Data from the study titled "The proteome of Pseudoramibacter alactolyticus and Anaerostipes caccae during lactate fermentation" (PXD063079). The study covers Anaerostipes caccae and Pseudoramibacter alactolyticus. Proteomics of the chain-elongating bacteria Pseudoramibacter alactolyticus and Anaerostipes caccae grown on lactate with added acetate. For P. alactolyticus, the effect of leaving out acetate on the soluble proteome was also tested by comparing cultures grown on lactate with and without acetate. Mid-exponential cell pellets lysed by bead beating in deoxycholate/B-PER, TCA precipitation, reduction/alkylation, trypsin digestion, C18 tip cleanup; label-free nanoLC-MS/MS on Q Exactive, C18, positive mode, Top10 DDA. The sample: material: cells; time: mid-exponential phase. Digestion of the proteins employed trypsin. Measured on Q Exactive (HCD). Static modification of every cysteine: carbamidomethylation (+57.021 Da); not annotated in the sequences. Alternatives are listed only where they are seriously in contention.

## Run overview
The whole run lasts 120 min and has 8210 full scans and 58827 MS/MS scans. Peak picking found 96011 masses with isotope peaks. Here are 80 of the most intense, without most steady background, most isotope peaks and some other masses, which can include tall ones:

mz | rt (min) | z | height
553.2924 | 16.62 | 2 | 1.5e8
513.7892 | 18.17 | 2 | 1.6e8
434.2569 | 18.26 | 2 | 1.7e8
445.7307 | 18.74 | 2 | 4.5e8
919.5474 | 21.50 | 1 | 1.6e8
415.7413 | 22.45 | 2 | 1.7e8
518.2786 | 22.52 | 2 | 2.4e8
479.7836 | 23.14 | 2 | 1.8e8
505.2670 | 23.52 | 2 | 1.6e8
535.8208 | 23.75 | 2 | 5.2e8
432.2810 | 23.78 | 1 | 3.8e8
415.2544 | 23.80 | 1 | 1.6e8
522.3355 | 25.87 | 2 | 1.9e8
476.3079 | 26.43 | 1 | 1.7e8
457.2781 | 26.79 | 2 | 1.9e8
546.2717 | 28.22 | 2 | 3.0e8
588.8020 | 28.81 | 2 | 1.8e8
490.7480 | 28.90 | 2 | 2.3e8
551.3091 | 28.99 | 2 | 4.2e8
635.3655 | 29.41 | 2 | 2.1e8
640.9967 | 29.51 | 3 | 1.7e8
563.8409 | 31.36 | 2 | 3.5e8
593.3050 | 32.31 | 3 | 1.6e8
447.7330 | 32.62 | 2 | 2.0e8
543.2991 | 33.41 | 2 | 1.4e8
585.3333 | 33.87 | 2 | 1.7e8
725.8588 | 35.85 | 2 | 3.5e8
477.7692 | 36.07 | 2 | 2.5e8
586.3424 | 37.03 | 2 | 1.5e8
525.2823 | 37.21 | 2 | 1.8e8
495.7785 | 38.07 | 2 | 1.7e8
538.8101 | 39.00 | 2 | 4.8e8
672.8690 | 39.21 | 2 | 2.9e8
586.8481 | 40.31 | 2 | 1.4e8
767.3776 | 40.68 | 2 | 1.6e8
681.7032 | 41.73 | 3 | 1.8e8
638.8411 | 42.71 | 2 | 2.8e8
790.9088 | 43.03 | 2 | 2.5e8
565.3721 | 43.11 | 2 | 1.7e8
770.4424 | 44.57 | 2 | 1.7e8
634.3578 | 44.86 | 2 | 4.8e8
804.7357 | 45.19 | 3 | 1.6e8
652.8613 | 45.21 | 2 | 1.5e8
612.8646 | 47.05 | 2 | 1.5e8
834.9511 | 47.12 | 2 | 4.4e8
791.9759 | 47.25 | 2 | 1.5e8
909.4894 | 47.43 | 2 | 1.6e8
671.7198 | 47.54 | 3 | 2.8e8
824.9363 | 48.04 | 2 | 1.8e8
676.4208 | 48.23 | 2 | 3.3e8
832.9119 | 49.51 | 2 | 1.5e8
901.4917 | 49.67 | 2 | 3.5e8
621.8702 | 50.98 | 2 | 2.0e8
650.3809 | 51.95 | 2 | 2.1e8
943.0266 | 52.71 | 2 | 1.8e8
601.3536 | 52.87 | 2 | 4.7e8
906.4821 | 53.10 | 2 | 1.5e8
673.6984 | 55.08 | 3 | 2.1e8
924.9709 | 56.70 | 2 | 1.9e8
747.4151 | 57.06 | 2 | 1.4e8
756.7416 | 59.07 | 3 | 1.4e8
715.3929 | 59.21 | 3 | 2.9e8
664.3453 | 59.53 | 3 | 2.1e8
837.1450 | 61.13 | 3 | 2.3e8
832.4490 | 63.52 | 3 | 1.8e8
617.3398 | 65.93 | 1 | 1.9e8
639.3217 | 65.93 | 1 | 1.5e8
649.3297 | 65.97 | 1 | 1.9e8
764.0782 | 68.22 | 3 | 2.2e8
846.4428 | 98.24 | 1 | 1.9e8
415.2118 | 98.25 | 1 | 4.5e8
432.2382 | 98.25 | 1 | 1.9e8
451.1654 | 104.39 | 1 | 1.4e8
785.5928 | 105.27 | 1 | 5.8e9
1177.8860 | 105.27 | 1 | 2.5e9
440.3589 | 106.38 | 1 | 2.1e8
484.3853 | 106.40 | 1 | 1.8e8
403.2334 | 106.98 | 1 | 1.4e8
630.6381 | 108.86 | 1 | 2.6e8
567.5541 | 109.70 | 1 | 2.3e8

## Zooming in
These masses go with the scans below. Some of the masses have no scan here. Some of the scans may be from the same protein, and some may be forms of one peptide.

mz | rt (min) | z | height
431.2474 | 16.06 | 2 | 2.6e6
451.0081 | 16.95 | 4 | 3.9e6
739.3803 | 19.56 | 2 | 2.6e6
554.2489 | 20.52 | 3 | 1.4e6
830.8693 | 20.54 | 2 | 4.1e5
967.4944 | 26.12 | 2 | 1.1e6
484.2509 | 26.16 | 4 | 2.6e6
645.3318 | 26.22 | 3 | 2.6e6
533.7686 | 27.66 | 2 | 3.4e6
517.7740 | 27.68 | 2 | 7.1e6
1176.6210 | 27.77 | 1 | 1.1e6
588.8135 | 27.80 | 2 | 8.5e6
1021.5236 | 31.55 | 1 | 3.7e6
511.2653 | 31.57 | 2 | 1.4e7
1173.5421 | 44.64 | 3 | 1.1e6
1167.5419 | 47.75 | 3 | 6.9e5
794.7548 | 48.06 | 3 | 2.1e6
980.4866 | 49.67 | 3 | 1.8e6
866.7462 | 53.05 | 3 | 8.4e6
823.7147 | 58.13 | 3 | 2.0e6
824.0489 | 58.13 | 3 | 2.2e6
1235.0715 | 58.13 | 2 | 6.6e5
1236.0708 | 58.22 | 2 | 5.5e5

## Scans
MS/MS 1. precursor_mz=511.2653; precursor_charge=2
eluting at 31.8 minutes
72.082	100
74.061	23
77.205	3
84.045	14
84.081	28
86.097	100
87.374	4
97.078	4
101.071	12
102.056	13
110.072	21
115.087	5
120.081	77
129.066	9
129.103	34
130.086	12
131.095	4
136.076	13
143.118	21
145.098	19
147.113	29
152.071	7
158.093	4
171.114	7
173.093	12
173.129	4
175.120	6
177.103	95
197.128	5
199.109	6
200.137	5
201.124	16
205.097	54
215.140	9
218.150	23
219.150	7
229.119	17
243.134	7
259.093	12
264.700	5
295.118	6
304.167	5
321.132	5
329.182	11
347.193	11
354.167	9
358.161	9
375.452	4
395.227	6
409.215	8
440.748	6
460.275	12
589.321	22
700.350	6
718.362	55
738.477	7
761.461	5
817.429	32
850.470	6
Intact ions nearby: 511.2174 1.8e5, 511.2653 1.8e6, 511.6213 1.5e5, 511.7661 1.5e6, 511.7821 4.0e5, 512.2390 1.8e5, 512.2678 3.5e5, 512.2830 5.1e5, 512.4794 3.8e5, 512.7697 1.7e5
Ion assignments:
147.11: y1 +K
218.15: y2 +A
347.19: y3 +E
460.28: y4 +L
589.32: y5 +E
718.36: y6 +E
817.43: y7 +V
409.22: y7++
205.10: b2 +GF
304.17: b3 +V
129.10: y1-H2O
130.09: y1-NH3
200.14: y2-H2O
201.12: y2-NH3
329.18: y3-H2O
700.35: y6-H2O
177.10: a2
215.14: EL-CO internal
229.12: VE internal
243.13: EL internal
259.09: EE internal
358.16: VEE internal
72.08: imm. V
84.05: imm. E-H2O
84.08: imm. K-NH3
86.10: imm. L/I
102.06: imm. E
120.08: imm. F
ID: GFVEELEAK, near certain
Source protein: 2,3-bisphosphoglycerate-independent phosphoglycerate mutase (gpmI, B0MGC9, Anaerostipes caccae)

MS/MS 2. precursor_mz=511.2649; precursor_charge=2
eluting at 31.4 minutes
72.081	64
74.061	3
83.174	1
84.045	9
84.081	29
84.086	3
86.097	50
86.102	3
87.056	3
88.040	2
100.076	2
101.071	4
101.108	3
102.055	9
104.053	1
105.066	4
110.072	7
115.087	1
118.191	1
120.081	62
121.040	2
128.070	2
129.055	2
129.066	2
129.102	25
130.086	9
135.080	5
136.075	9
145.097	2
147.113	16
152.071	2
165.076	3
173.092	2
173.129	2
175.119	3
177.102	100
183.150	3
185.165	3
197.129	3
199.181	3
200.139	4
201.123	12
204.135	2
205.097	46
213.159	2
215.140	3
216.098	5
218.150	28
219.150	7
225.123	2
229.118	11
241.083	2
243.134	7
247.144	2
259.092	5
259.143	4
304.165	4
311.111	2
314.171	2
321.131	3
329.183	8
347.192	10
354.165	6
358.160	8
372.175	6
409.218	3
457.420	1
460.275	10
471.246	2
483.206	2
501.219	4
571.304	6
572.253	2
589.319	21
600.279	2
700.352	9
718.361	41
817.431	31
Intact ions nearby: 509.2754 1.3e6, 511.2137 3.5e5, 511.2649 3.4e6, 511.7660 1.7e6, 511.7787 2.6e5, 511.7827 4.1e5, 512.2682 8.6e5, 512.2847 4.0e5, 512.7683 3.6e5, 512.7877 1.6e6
The same precursor as scan 1 and at about the same time. Shared peaks include that scan's y1, y2, y3, y4, y5, y6, y7 and y7++.
Ion assignments:
147.11: y1 +K
218.15: y2 +A
347.19: y3 +E
460.28: y4 +L
589.32: y5 +E
718.36: y6 +E
817.43: y7 +V
409.22: y7++
205.10: b2 +GF
304.17: b3 +V
129.10: y1-H2O
130.09: y1-NH3
200.14: y2-H2O
201.12: y2-NH3
329.18: y3-H2O
571.30: y5-H2O
700.35: y6-H2O
177.10: a2
215.14: EL-CO internal
219.15: FV-CO internal
225.12: EL-H2O internal
229.12: VE internal
241.08: EE-H2O internal
243.13: EL internal
247.14: FV internal
259.09: EE internal
314.17: LEA internal
354.17: EEL-H2O internal
358.16: VEE internal
372.18: EEL internal
471.25: VEEL internal
501.22: EELE internal
72.08: imm. V
84.05: imm. E-H2O
84.08: imm. K-NH3
86.10: imm. L/I
101.11: imm. K
102.06: imm. E
120.08: imm. F
ID: GFVEELEAK, near certain
Source protein: 2,3-bisphosphoglycerate-independent phosphoglycerate mutase (gpmI, B0MGC9, Anaerostipes caccae)

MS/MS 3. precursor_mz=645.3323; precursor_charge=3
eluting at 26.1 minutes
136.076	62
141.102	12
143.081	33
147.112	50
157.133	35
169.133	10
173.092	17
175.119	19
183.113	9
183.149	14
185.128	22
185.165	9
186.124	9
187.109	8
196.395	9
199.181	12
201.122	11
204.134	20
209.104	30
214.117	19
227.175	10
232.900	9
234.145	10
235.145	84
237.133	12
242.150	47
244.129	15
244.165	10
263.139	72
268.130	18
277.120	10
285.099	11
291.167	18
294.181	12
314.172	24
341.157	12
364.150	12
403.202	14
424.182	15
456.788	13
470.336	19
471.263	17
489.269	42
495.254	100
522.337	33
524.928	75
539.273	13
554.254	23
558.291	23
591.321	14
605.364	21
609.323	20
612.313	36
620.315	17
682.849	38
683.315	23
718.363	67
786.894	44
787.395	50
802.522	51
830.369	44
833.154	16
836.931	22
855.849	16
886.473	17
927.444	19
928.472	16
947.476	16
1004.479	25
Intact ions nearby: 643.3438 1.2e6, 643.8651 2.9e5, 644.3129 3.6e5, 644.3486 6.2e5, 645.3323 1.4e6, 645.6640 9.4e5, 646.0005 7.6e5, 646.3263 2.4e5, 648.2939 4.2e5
Ion assignments:
147.11: y1 +K
204.13: y2 +G
291.17: y3 +S
489.27: y5 +PT
495.25: y10++
682.85: y13++ +FLD
718.36: y14++ +A
786.89: y15++ +H
524.93: y15+++
263.14: b2 +VY
186.12: y2-H2O
187.11: y2-NH3
471.26: y5-H2O
235.15: a2
136.08: imm. Y
787.40: y15++ 13C
ID: VYVHAFLDGRDTAPTSGK, near certain
Source protein: 2,3-bisphosphoglycerate-independent phosphoglycerate mutase (gpmI, B0MGC9, Anaerostipes caccae)

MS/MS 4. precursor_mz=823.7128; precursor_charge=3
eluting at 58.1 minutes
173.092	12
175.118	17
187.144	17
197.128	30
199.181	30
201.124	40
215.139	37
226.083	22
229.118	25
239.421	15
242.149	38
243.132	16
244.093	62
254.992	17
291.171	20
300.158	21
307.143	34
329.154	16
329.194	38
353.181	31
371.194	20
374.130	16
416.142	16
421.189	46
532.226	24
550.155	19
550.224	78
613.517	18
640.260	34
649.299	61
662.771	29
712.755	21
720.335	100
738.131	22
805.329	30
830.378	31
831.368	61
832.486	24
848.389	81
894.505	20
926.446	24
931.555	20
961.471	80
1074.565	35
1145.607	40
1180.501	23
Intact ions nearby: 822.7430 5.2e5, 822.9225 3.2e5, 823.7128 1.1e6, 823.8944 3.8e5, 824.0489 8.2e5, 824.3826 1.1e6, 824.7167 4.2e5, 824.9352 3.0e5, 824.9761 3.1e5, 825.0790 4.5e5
Ion assignments:
307.14: y2 +CK
421.19: y3 +N
550.22: y4 +E
649.30: y5 +V
720.34: y6 +A
848.39: y7 +Q
961.47: y8 +L
1074.57: y9 +L
1145.61: y10 +A
243.13: b2 +EI
371.19: b3 +Q
805.33: b7
532.23: y4-H2O
830.38: y7-H2O
831.37: y7-NH3
353.18: b3-H2O
640.26: b6-H2O
215.14: a2
201.12: VE-CO internal
229.12: VE internal
242.15: IQ internal
244.09: QD internal
300.16: AVE internal
416.14: QDGD internal
ID: EIQDGDFFENEALLQAVENCK, near certain
Source protein: 2,3-bisphosphoglycerate-independent phosphoglycerate mutase (gpmI, B0MGC9, Anaerostipes caccae)

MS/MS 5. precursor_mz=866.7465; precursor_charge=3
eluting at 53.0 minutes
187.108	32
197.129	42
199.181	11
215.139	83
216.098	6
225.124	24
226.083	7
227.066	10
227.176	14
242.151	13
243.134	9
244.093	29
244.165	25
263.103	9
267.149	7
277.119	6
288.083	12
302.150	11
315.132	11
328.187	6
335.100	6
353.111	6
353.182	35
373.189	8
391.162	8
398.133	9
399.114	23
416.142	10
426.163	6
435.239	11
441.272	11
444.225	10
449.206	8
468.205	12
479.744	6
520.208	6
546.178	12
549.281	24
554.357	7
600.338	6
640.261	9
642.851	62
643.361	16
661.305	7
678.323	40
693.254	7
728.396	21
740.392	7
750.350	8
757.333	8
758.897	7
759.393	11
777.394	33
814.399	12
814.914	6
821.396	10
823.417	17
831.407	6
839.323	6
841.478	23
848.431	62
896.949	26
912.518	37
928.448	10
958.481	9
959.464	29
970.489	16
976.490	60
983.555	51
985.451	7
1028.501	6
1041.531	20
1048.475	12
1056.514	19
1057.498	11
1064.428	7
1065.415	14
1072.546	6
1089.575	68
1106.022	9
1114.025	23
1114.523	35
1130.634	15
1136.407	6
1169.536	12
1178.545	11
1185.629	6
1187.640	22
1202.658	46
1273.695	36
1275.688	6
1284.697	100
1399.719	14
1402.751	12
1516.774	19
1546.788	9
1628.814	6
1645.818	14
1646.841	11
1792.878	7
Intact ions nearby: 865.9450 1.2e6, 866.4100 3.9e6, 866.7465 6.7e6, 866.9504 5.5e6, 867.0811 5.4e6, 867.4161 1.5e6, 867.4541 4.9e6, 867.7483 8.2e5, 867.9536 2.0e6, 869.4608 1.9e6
Ion assignments:
435.24: y3 +CKK
549.28: y4 +N
678.32: y5 +E
777.39: y6 +V
848.43: y7 +A
976.49: y8 +Q
1089.58: y9 +L
1202.66: y10 +L
1273.70: y11 +A
1402.75: y12 +E
1516.77: y13 +N
758.90: y13++
1645.82: y14 +E
823.42: y14++
1792.88: y15 +F
896.95: y15++
970.49: y16++ +F
1056.51: y18++ +GD
1114.03: y19++ +D
243.13: b2 +EI
661.31: y5-NH3
759.39: y6-H2O
831.41: y7-NH3
958.48: y8-H2O
959.46: y8-NH3
479.74: y8-H2O++
1072.55: y9-NH3
1185.63: y10-NH3
1628.81: y14-NH3
814.40: y14-H2O++
814.91: y14-NH3++
1169.54: y20-NH3++
225.12: b2-H2O
353.18: b3-H2O
468.21: b4-H2O
640.26: b6-H2O
1064.43: b9-NH3
215.14: a2
199.18: LL-CO internal
216.10: QD-CO internal
227.18: LL internal
242.15: IQ internal
244.09: QD internal
263.10: DF internal
277.12: FE internal
288.08: DGD internal
315.13: NEA internal
391.16: FEN internal
416.14: QDGD internal
520.21: FENE internal
1114.52: y19++ 13C
ID: EIQDGDFFENEALLQAVENCKK as its M+1 isotope, near certain
Source protein: 2,3-bisphosphoglycerate-independent phosphoglycerate mutase (gpmI, B0MGC9, Anaerostipes caccae)

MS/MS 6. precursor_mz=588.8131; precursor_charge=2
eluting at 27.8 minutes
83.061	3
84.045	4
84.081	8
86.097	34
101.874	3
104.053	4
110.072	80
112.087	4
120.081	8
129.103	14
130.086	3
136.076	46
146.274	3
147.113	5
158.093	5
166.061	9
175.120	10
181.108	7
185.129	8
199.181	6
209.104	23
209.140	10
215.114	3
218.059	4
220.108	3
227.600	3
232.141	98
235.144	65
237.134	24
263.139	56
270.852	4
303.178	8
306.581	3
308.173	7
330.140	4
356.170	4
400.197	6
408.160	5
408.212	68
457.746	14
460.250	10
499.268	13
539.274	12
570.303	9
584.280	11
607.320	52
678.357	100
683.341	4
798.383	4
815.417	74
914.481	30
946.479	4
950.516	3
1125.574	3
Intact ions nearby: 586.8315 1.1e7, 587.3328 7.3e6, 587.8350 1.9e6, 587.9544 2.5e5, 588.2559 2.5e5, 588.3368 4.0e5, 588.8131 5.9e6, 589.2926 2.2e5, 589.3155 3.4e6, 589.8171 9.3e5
Ion assignments:
175.12: y1 +R
232.14: y2 +G
460.25: y4 +LD
607.32: y5 +F
678.36: y6 +A
815.42: y7 +H
408.21: y7++
914.48: y8 +V
457.75: y8++
539.27: y9++ +Y
263.14: b2 +VY
499.27: b4 +VH
570.30: b5 +A
158.09: y1-NH3
215.11: y2-NH3
330.14: y3-NH3
798.38: y7-NH3
235.14: a2
181.11: HA-CO internal
209.10: HA internal
209.14: VH-CO internal
237.13: VH internal
308.17: VHA internal
356.17: HAF internal
400.20: YVH internal
86.10: imm. L/I
110.07: imm. H
112.09: imm. R-NH3
120.08: imm. F
136.08: imm. Y
ID: VYVHAFLDGR, near certain
Source protein: 2,3-bisphosphoglycerate-independent phosphoglycerate mutase (gpmI, B0MGC9, Anaerostipes caccae)

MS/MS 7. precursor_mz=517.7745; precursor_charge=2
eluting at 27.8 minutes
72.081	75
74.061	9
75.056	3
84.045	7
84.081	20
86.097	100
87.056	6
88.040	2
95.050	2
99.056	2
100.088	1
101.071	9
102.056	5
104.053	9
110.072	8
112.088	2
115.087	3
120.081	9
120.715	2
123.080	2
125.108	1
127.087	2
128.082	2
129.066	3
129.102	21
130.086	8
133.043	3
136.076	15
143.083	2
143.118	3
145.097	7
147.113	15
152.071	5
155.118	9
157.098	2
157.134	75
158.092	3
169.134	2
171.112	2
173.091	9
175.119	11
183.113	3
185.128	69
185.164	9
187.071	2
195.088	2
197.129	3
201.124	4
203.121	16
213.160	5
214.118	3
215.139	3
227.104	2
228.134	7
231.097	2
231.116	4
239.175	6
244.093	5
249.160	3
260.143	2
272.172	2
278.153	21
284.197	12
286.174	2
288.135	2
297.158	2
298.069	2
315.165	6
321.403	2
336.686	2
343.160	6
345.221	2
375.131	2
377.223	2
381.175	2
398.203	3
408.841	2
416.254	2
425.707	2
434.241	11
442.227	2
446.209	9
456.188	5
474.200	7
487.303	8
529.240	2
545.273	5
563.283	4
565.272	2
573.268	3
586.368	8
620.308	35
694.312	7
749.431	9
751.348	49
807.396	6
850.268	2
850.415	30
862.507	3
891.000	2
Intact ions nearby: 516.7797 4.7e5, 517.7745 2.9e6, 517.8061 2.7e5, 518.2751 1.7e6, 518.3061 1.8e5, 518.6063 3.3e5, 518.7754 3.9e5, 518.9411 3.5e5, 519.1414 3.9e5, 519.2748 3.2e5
Ion assignments:
147.11: y1 +K
278.15: y2 +M
377.22: y3 +V
434.24: y4 +G
563.28: y5 +E
620.31: y6 +G
751.35: y7 +M
850.42: y8 +V
425.71: y8++
185.13: b2 +AL
284.20: b3 +V
129.10: y1-H2O
130.09: y1-NH3
260.14: y2-H2O
545.27: y5-H2O
157.13: a2
157.10: GV internal
185.16: LV-CO internal
187.07: GE internal
203.12: VM-CO internal
213.16: LV internal
231.12: VM internal
244.09: GEG internal
288.14: VMG internal
343.16: GEGV internal
375.13: MGEG internal
72.08: imm. V
84.05: imm. E-H2O
84.08: imm. K-NH3
86.10: imm. L/I
102.06: imm. E
104.05: imm. M
ID: ALVMGEGVMK, near certain
Source protein: 2,3-bisphosphoglycerate-independent phosphoglycerate mutase (gpmI, B0MGC9, Anaerostipes caccae)

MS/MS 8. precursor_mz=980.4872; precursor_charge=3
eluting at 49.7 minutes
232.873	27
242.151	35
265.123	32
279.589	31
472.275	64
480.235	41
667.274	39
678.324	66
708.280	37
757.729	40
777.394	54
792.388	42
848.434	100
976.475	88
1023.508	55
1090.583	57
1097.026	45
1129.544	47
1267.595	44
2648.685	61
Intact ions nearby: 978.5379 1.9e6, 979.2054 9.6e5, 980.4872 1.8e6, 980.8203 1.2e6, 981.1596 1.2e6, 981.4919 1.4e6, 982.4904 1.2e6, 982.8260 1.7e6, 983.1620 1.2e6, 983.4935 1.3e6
Ion assignments:
678.32: y5
777.39: y6 +V
848.43: y7 +A
976.48: y8 +Q
472.28: b4
480.24: y8-NH3++
1129.54: b10-H2O
242.15: IQ internal
ID: ITKEIQDGDFFENEALLQAVENCKK, toss-up
Source protein: 2,3-bisphosphoglycerate-independent phosphoglycerate mutase (gpmI, B0MGC9, Anaerostipes caccae), if the peptide is right

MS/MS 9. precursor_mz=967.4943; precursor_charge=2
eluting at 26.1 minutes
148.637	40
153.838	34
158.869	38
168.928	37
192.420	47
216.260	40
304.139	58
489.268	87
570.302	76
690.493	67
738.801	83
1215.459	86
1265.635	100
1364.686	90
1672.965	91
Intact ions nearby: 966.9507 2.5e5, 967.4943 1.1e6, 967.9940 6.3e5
Ion assignments:
489.27: y5
1364.69: y13
570.30: b5
ID: VYVHAFLDGRDTAPTSGK, toss-up
Source protein: 2,3-bisphosphoglycerate-independent phosphoglycerate mutase (gpmI, B0MGC9, Anaerostipes caccae), if the peptide is right

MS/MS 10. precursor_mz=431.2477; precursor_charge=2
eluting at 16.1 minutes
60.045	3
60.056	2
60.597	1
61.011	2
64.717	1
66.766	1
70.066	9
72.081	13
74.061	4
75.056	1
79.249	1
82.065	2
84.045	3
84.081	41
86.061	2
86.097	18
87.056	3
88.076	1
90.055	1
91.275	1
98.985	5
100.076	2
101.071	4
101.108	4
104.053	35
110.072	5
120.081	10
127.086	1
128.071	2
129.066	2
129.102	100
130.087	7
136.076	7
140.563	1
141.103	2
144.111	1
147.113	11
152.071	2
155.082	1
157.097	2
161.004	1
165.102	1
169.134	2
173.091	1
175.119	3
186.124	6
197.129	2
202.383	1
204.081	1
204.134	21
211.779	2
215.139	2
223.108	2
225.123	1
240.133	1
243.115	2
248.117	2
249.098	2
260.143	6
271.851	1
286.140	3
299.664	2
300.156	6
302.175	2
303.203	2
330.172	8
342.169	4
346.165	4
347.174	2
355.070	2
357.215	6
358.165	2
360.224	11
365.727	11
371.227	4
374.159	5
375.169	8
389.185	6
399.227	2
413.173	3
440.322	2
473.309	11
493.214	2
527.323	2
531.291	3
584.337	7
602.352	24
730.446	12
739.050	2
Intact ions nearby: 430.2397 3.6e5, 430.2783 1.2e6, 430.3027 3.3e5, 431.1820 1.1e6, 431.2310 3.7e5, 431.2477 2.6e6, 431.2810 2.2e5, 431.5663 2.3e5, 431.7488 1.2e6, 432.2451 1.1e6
Ion assignments:
147.11: y1 +K
204.13: y2 +G
303.20: y3 +V
360.22: y4 +G
473.31: y5 +I
602.35: y6 +E
730.45: y7 +K
365.73: y7++
260.14: b2 +MK
389.19: b3 +E
129.10: y1-H2O
130.09: y1-NH3
186.12: y2-H2O
584.34: y6-H2O
357.22: y7-NH3++
243.12: b2-NH3
300.16: EIG internal
371.23: KEI internal
399.23: EIGV internal
72.08: imm. V
84.05: imm. E-H2O
84.08: imm. K-NH3
86.10: imm. L/I
101.11: imm. K
104.05: imm. M
ID: MKEIGVGK, near certain
Source protein: 2,3-bisphosphoglycerate-independent phosphoglycerate mutase (gpmI, B0MGC9, Anaerostipes caccae)

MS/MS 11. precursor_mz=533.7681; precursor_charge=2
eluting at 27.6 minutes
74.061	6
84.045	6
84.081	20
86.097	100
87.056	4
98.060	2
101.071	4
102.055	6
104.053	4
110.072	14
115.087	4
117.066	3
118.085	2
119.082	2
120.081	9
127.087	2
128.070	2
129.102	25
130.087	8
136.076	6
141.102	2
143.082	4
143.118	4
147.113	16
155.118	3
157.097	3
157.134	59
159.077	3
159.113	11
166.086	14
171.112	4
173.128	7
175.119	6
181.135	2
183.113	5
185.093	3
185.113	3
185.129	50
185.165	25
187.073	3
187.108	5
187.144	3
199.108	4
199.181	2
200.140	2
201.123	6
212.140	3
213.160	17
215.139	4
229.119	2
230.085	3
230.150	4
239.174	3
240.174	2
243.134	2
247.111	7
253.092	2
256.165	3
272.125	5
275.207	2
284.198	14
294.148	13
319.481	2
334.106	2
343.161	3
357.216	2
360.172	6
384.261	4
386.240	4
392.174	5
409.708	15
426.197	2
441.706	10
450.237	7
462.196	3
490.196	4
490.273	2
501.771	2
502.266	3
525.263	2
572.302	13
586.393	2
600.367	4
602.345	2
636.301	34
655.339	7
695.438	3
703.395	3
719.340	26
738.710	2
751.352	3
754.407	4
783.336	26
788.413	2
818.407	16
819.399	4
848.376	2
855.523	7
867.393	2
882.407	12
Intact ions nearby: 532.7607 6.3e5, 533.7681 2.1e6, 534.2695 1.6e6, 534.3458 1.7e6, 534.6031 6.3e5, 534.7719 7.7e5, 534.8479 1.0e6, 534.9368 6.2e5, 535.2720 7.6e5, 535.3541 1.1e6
Against scan 7, this peptide measures about 31.99 Da heavier. Recurring here: that scan's b2, b3 and y1. Moved by the same mass, divided by the ion's charge: scan 7's y7 to 783.34, y8 to 882.41, y8++ to 441.71.
Ion assignments:
147.11: y1 +K
294.15: y2 +M[Oxidation]
450.24: y4 +GV
636.30: y6 +GE
783.34: y7 +M[Oxidation]
392.17: y7++
882.41: y8 +V
441.71: y8++
185.13: b2 +AL
284.20: b3 +V
129.10: y1-H2O
130.09: y1-NH3
230.15: y2-CH4SO
386.24: y4-CH4SO
572.30: y6-CH4SO
719.34: y7-CH4SO
360.17: y7-CH4SO++
818.41: y8-CH4SO
409.71: y8-CH4SO++
157.13: a2
501.77: p-CH4SO++
157.10: GV internal
159.08: GE-CO internal
185.17: LV-CO internal
187.07: GE internal
213.16: LV internal
247.11: VM[Oxidation] internal
334.11: M[Oxidation]GE internal
343.16: GEGV internal
84.05: imm. E-H2O
84.08: imm. K-NH3
86.10: imm. L/I
102.06: imm. E
104.05: imm. M
ID: ALVM[Oxidation]GEGVM[Oxidation]K, near certain
Source protein: 2,3-bisphosphoglycerate-independent phosphoglycerate mutase (gpmI, B0MGC9, Anaerostipes caccae)

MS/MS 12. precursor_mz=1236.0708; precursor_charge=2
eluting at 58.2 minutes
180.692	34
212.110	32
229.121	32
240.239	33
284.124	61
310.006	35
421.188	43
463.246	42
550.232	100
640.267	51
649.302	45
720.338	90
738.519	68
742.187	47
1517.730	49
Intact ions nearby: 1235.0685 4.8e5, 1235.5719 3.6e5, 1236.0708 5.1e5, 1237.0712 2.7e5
Ion assignments:
421.19: y3 +NCK
550.23: y4 +E
649.30: y5 +V
720.34: y6 +A
1517.73: y13
640.27: b6-H2O
229.12: VE internal
ID: EIQDGDFFENEALLQAVENCK as its M+2 isotope, very likely
Source protein: 2,3-bisphosphoglycerate-independent phosphoglycerate mutase (gpmI, B0MGC9, Anaerostipes caccae)

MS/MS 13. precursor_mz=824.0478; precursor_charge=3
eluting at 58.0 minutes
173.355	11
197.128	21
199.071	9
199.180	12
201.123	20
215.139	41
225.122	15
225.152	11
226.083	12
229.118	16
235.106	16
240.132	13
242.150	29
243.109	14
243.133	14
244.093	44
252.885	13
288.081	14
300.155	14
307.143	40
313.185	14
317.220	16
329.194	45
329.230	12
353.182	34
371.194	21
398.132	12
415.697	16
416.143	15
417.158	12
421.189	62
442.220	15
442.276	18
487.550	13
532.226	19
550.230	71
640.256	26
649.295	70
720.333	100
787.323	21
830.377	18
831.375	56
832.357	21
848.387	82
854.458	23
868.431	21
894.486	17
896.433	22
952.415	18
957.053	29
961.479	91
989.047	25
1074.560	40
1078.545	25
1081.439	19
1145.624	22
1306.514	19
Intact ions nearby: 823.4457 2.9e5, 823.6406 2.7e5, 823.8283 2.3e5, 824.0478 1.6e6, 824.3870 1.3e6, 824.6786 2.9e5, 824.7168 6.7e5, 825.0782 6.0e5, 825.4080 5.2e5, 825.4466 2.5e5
Ion assignments:
307.14: y2 +CK
421.19: y3 +N
550.23: y4 +E
649.30: y5 +V
720.33: y6 +A
848.39: y7 +Q
961.48: y8 +L
1074.56: y9 +L
243.13: b2 +EI
371.19: b3 +Q
952.42: b8
1081.44: b9 +E
532.23: y4-H2O
830.38: y7-H2O
831.38: y7-NH3
415.70: y7-H2O++
225.12: b2-H2O
353.18: b3-H2O
640.26: b6-H2O
787.32: b7-H2O
1306.51: b11-H2O
215.14: a2
201.12: VE-CO internal
229.12: VE internal
242.15: IQ internal
244.09: QD internal
288.08: DGD internal
300.16: AVE internal
313.19: LQA internal
416.14: QDGD internal
ID: EIQDGDFFENEALLQAVENCK as its M+1 isotope, very likely
Source protein: 2,3-bisphosphoglycerate-independent phosphoglycerate mutase (gpmI, B0MGC9, Anaerostipes caccae)

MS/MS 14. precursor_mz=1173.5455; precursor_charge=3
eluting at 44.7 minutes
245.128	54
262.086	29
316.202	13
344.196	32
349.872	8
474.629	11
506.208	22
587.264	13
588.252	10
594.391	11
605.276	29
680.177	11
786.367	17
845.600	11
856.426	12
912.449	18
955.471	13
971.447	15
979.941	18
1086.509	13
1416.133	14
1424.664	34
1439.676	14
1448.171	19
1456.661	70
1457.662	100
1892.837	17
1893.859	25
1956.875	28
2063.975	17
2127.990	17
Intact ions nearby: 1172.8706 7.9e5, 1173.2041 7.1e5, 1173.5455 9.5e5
Ion assignments:
1956.88: y19
262.09: b2 +TC
506.21: b4 +PF
605.28: b5 +V
1448.17: b29++
587.26: b5-H2O
344.20: PFV internal
ID: TCPFVPGNASGMAVGLPEGQMGNSEVGHLNM[Oxidation]GAGR as its M+3 isotope, long shot; else TCPFVPGN[Deamidated]ASGMAVGLPEGQM[Oxidation]GNSEVGHLNMGAGR as its M+2 isotope, long shot; else TCPFVPGNASGMAVGLPEGQM[Oxidation]GNSEVGHLNMGAGR as its M+3 isotope, long shot
Source protein: 2,3-bisphosphoglycerate-independent phosphoglycerate mutase (gpmI, B0MGC9, Anaerostipes caccae), if the peptide is right

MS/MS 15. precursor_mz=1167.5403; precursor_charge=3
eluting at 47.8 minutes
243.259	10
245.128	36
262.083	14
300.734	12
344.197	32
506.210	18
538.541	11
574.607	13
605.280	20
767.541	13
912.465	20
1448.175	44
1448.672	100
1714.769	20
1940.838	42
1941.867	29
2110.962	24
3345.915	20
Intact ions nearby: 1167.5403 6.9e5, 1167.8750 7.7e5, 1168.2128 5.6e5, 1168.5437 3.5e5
Ion assignments:
912.47: y9
1714.77: y17
1940.84: y19 +PE
2110.96: y21 +GL
262.08: b2 +TC
506.21: b4 +PF
605.28: b5 +V
1448.18: b29++
245.13: PF internal
344.20: PFV internal
1448.67: b29++ 13C
ID: TCPFVPGNASGMAVGLPEGQMGNSEVGHLNMGAGR as its M+1 isotope, toss-up
Source protein: 2,3-bisphosphoglycerate-independent phosphoglycerate mutase (gpmI, B0MGC9, Anaerostipes caccae), if the peptide is right

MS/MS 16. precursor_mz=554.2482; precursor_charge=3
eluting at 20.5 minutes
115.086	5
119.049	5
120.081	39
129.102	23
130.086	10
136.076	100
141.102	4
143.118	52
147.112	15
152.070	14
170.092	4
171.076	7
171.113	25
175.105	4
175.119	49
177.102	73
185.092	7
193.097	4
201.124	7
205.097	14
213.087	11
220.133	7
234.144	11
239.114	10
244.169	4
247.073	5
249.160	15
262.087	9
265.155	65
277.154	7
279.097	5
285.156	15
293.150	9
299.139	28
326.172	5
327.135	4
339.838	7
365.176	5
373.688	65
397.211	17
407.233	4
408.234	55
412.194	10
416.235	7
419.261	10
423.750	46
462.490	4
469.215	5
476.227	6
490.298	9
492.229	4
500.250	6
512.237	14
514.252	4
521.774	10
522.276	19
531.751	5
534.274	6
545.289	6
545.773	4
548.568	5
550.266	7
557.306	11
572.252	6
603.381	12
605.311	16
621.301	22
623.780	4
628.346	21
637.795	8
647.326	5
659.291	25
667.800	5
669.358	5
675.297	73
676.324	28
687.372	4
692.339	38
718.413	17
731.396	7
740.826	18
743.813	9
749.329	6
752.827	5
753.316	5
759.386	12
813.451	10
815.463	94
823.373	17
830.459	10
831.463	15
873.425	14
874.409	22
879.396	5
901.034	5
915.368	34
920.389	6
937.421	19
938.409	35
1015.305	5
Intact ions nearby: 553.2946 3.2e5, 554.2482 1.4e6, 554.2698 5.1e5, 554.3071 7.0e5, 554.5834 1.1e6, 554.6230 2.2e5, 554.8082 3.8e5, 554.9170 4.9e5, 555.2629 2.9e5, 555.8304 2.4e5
Ion assignments:
175.12: y1 +R
476.23: y3 +WD
373.69: y5++ +NR
667.80: y10++
749.33: y11++ +Y
327.14: b2 +YY
915.37: b7
743.81: b11++
365.18: y5-NH3++
500.25: y7-H2O++
623.78: y9-NH3++
659.29: y10-NH3++
740.83: y11-NH3++
299.14: a2
548.57: p-NH3+++
136.08: imm. Y
ID: YYAMDRDNRWDR, very likely
Source protein: 2,3-bisphosphoglycerate-independent phosphoglycerate mutase (gpmI, B0MGC9, Anaerostipes caccae)
Looks chimeric with: AVNMAADM[Oxidation]IR [z=2] - b2 171.11, b3 285.16, y4 550.27, y5 621.30, y6 692.34, y8 937.42

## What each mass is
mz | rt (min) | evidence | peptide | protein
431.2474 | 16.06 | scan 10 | MKEIGVGK | gpmI
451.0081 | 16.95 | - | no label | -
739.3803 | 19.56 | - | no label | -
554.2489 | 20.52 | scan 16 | YYAMDRDNRWDR | gpmI
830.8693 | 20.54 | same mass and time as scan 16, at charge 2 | YYAMDRDNRWDR | gpmI
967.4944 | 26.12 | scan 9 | VYVHAFLDGRDTAPTSGK (uncertain) | gpmI, if the peptide is right
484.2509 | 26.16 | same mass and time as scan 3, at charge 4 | VYVHAFLDGRDTAPTSGK | gpmI
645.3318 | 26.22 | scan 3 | VYVHAFLDGRDTAPTSGK | gpmI
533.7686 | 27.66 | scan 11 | ALVM[Oxidation]GEGVM[Oxidation]K | gpmI
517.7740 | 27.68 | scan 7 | ALVMGEGVMK | gpmI
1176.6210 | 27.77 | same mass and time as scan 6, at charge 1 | VYVHAFLDGR | gpmI
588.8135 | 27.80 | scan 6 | VYVHAFLDGR | gpmI
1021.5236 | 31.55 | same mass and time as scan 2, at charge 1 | GFVEELEAK | gpmI
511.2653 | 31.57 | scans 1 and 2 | GFVEELEAK | gpmI
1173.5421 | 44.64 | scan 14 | TCPFVPGNASGMAVGLPEGQMGNSEVGHLNM[Oxidation]GAGR as its M+3 isotope (only a guess) | gpmI, if the peptide is right
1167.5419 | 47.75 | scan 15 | TCPFVPGNASGMAVGLPEGQMGNSEVGHLNMGAGR as its M+1 isotope (uncertain) | gpmI, if the peptide is right
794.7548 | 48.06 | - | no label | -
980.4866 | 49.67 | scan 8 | ITKEIQDGDFFENEALLQAVENCKK (uncertain) | gpmI, if the peptide is right
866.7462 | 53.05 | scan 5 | EIQDGDFFENEALLQAVENCKK as its M+1 isotope | gpmI
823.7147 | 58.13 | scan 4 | EIQDGDFFENEALLQAVENCK | gpmI
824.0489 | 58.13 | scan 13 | EIQDGDFFENEALLQAVENCK as its M+1 isotope | gpmI
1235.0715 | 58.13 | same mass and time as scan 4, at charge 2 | EIQDGDFFENEALLQAVENCK | gpmI
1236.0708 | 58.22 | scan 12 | EIQDGDFFENEALLQAVENCK as its M+2 isotope | gpmI

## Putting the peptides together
- Scans 1, 2, 3, 4, 5, 6, 7, 10, 11, 12, 13 and 16: 8 peptides of 2,3-bisphosphoglycerate-independent phosphoglycerate mutase (gpmI, B0MGC9, Anaerostipes caccae). These scans cover residues 92-113, 151-185, 193-204 and 211-220 of its 520 residues. Scans 8, 9, 14 and 15 may belong here too.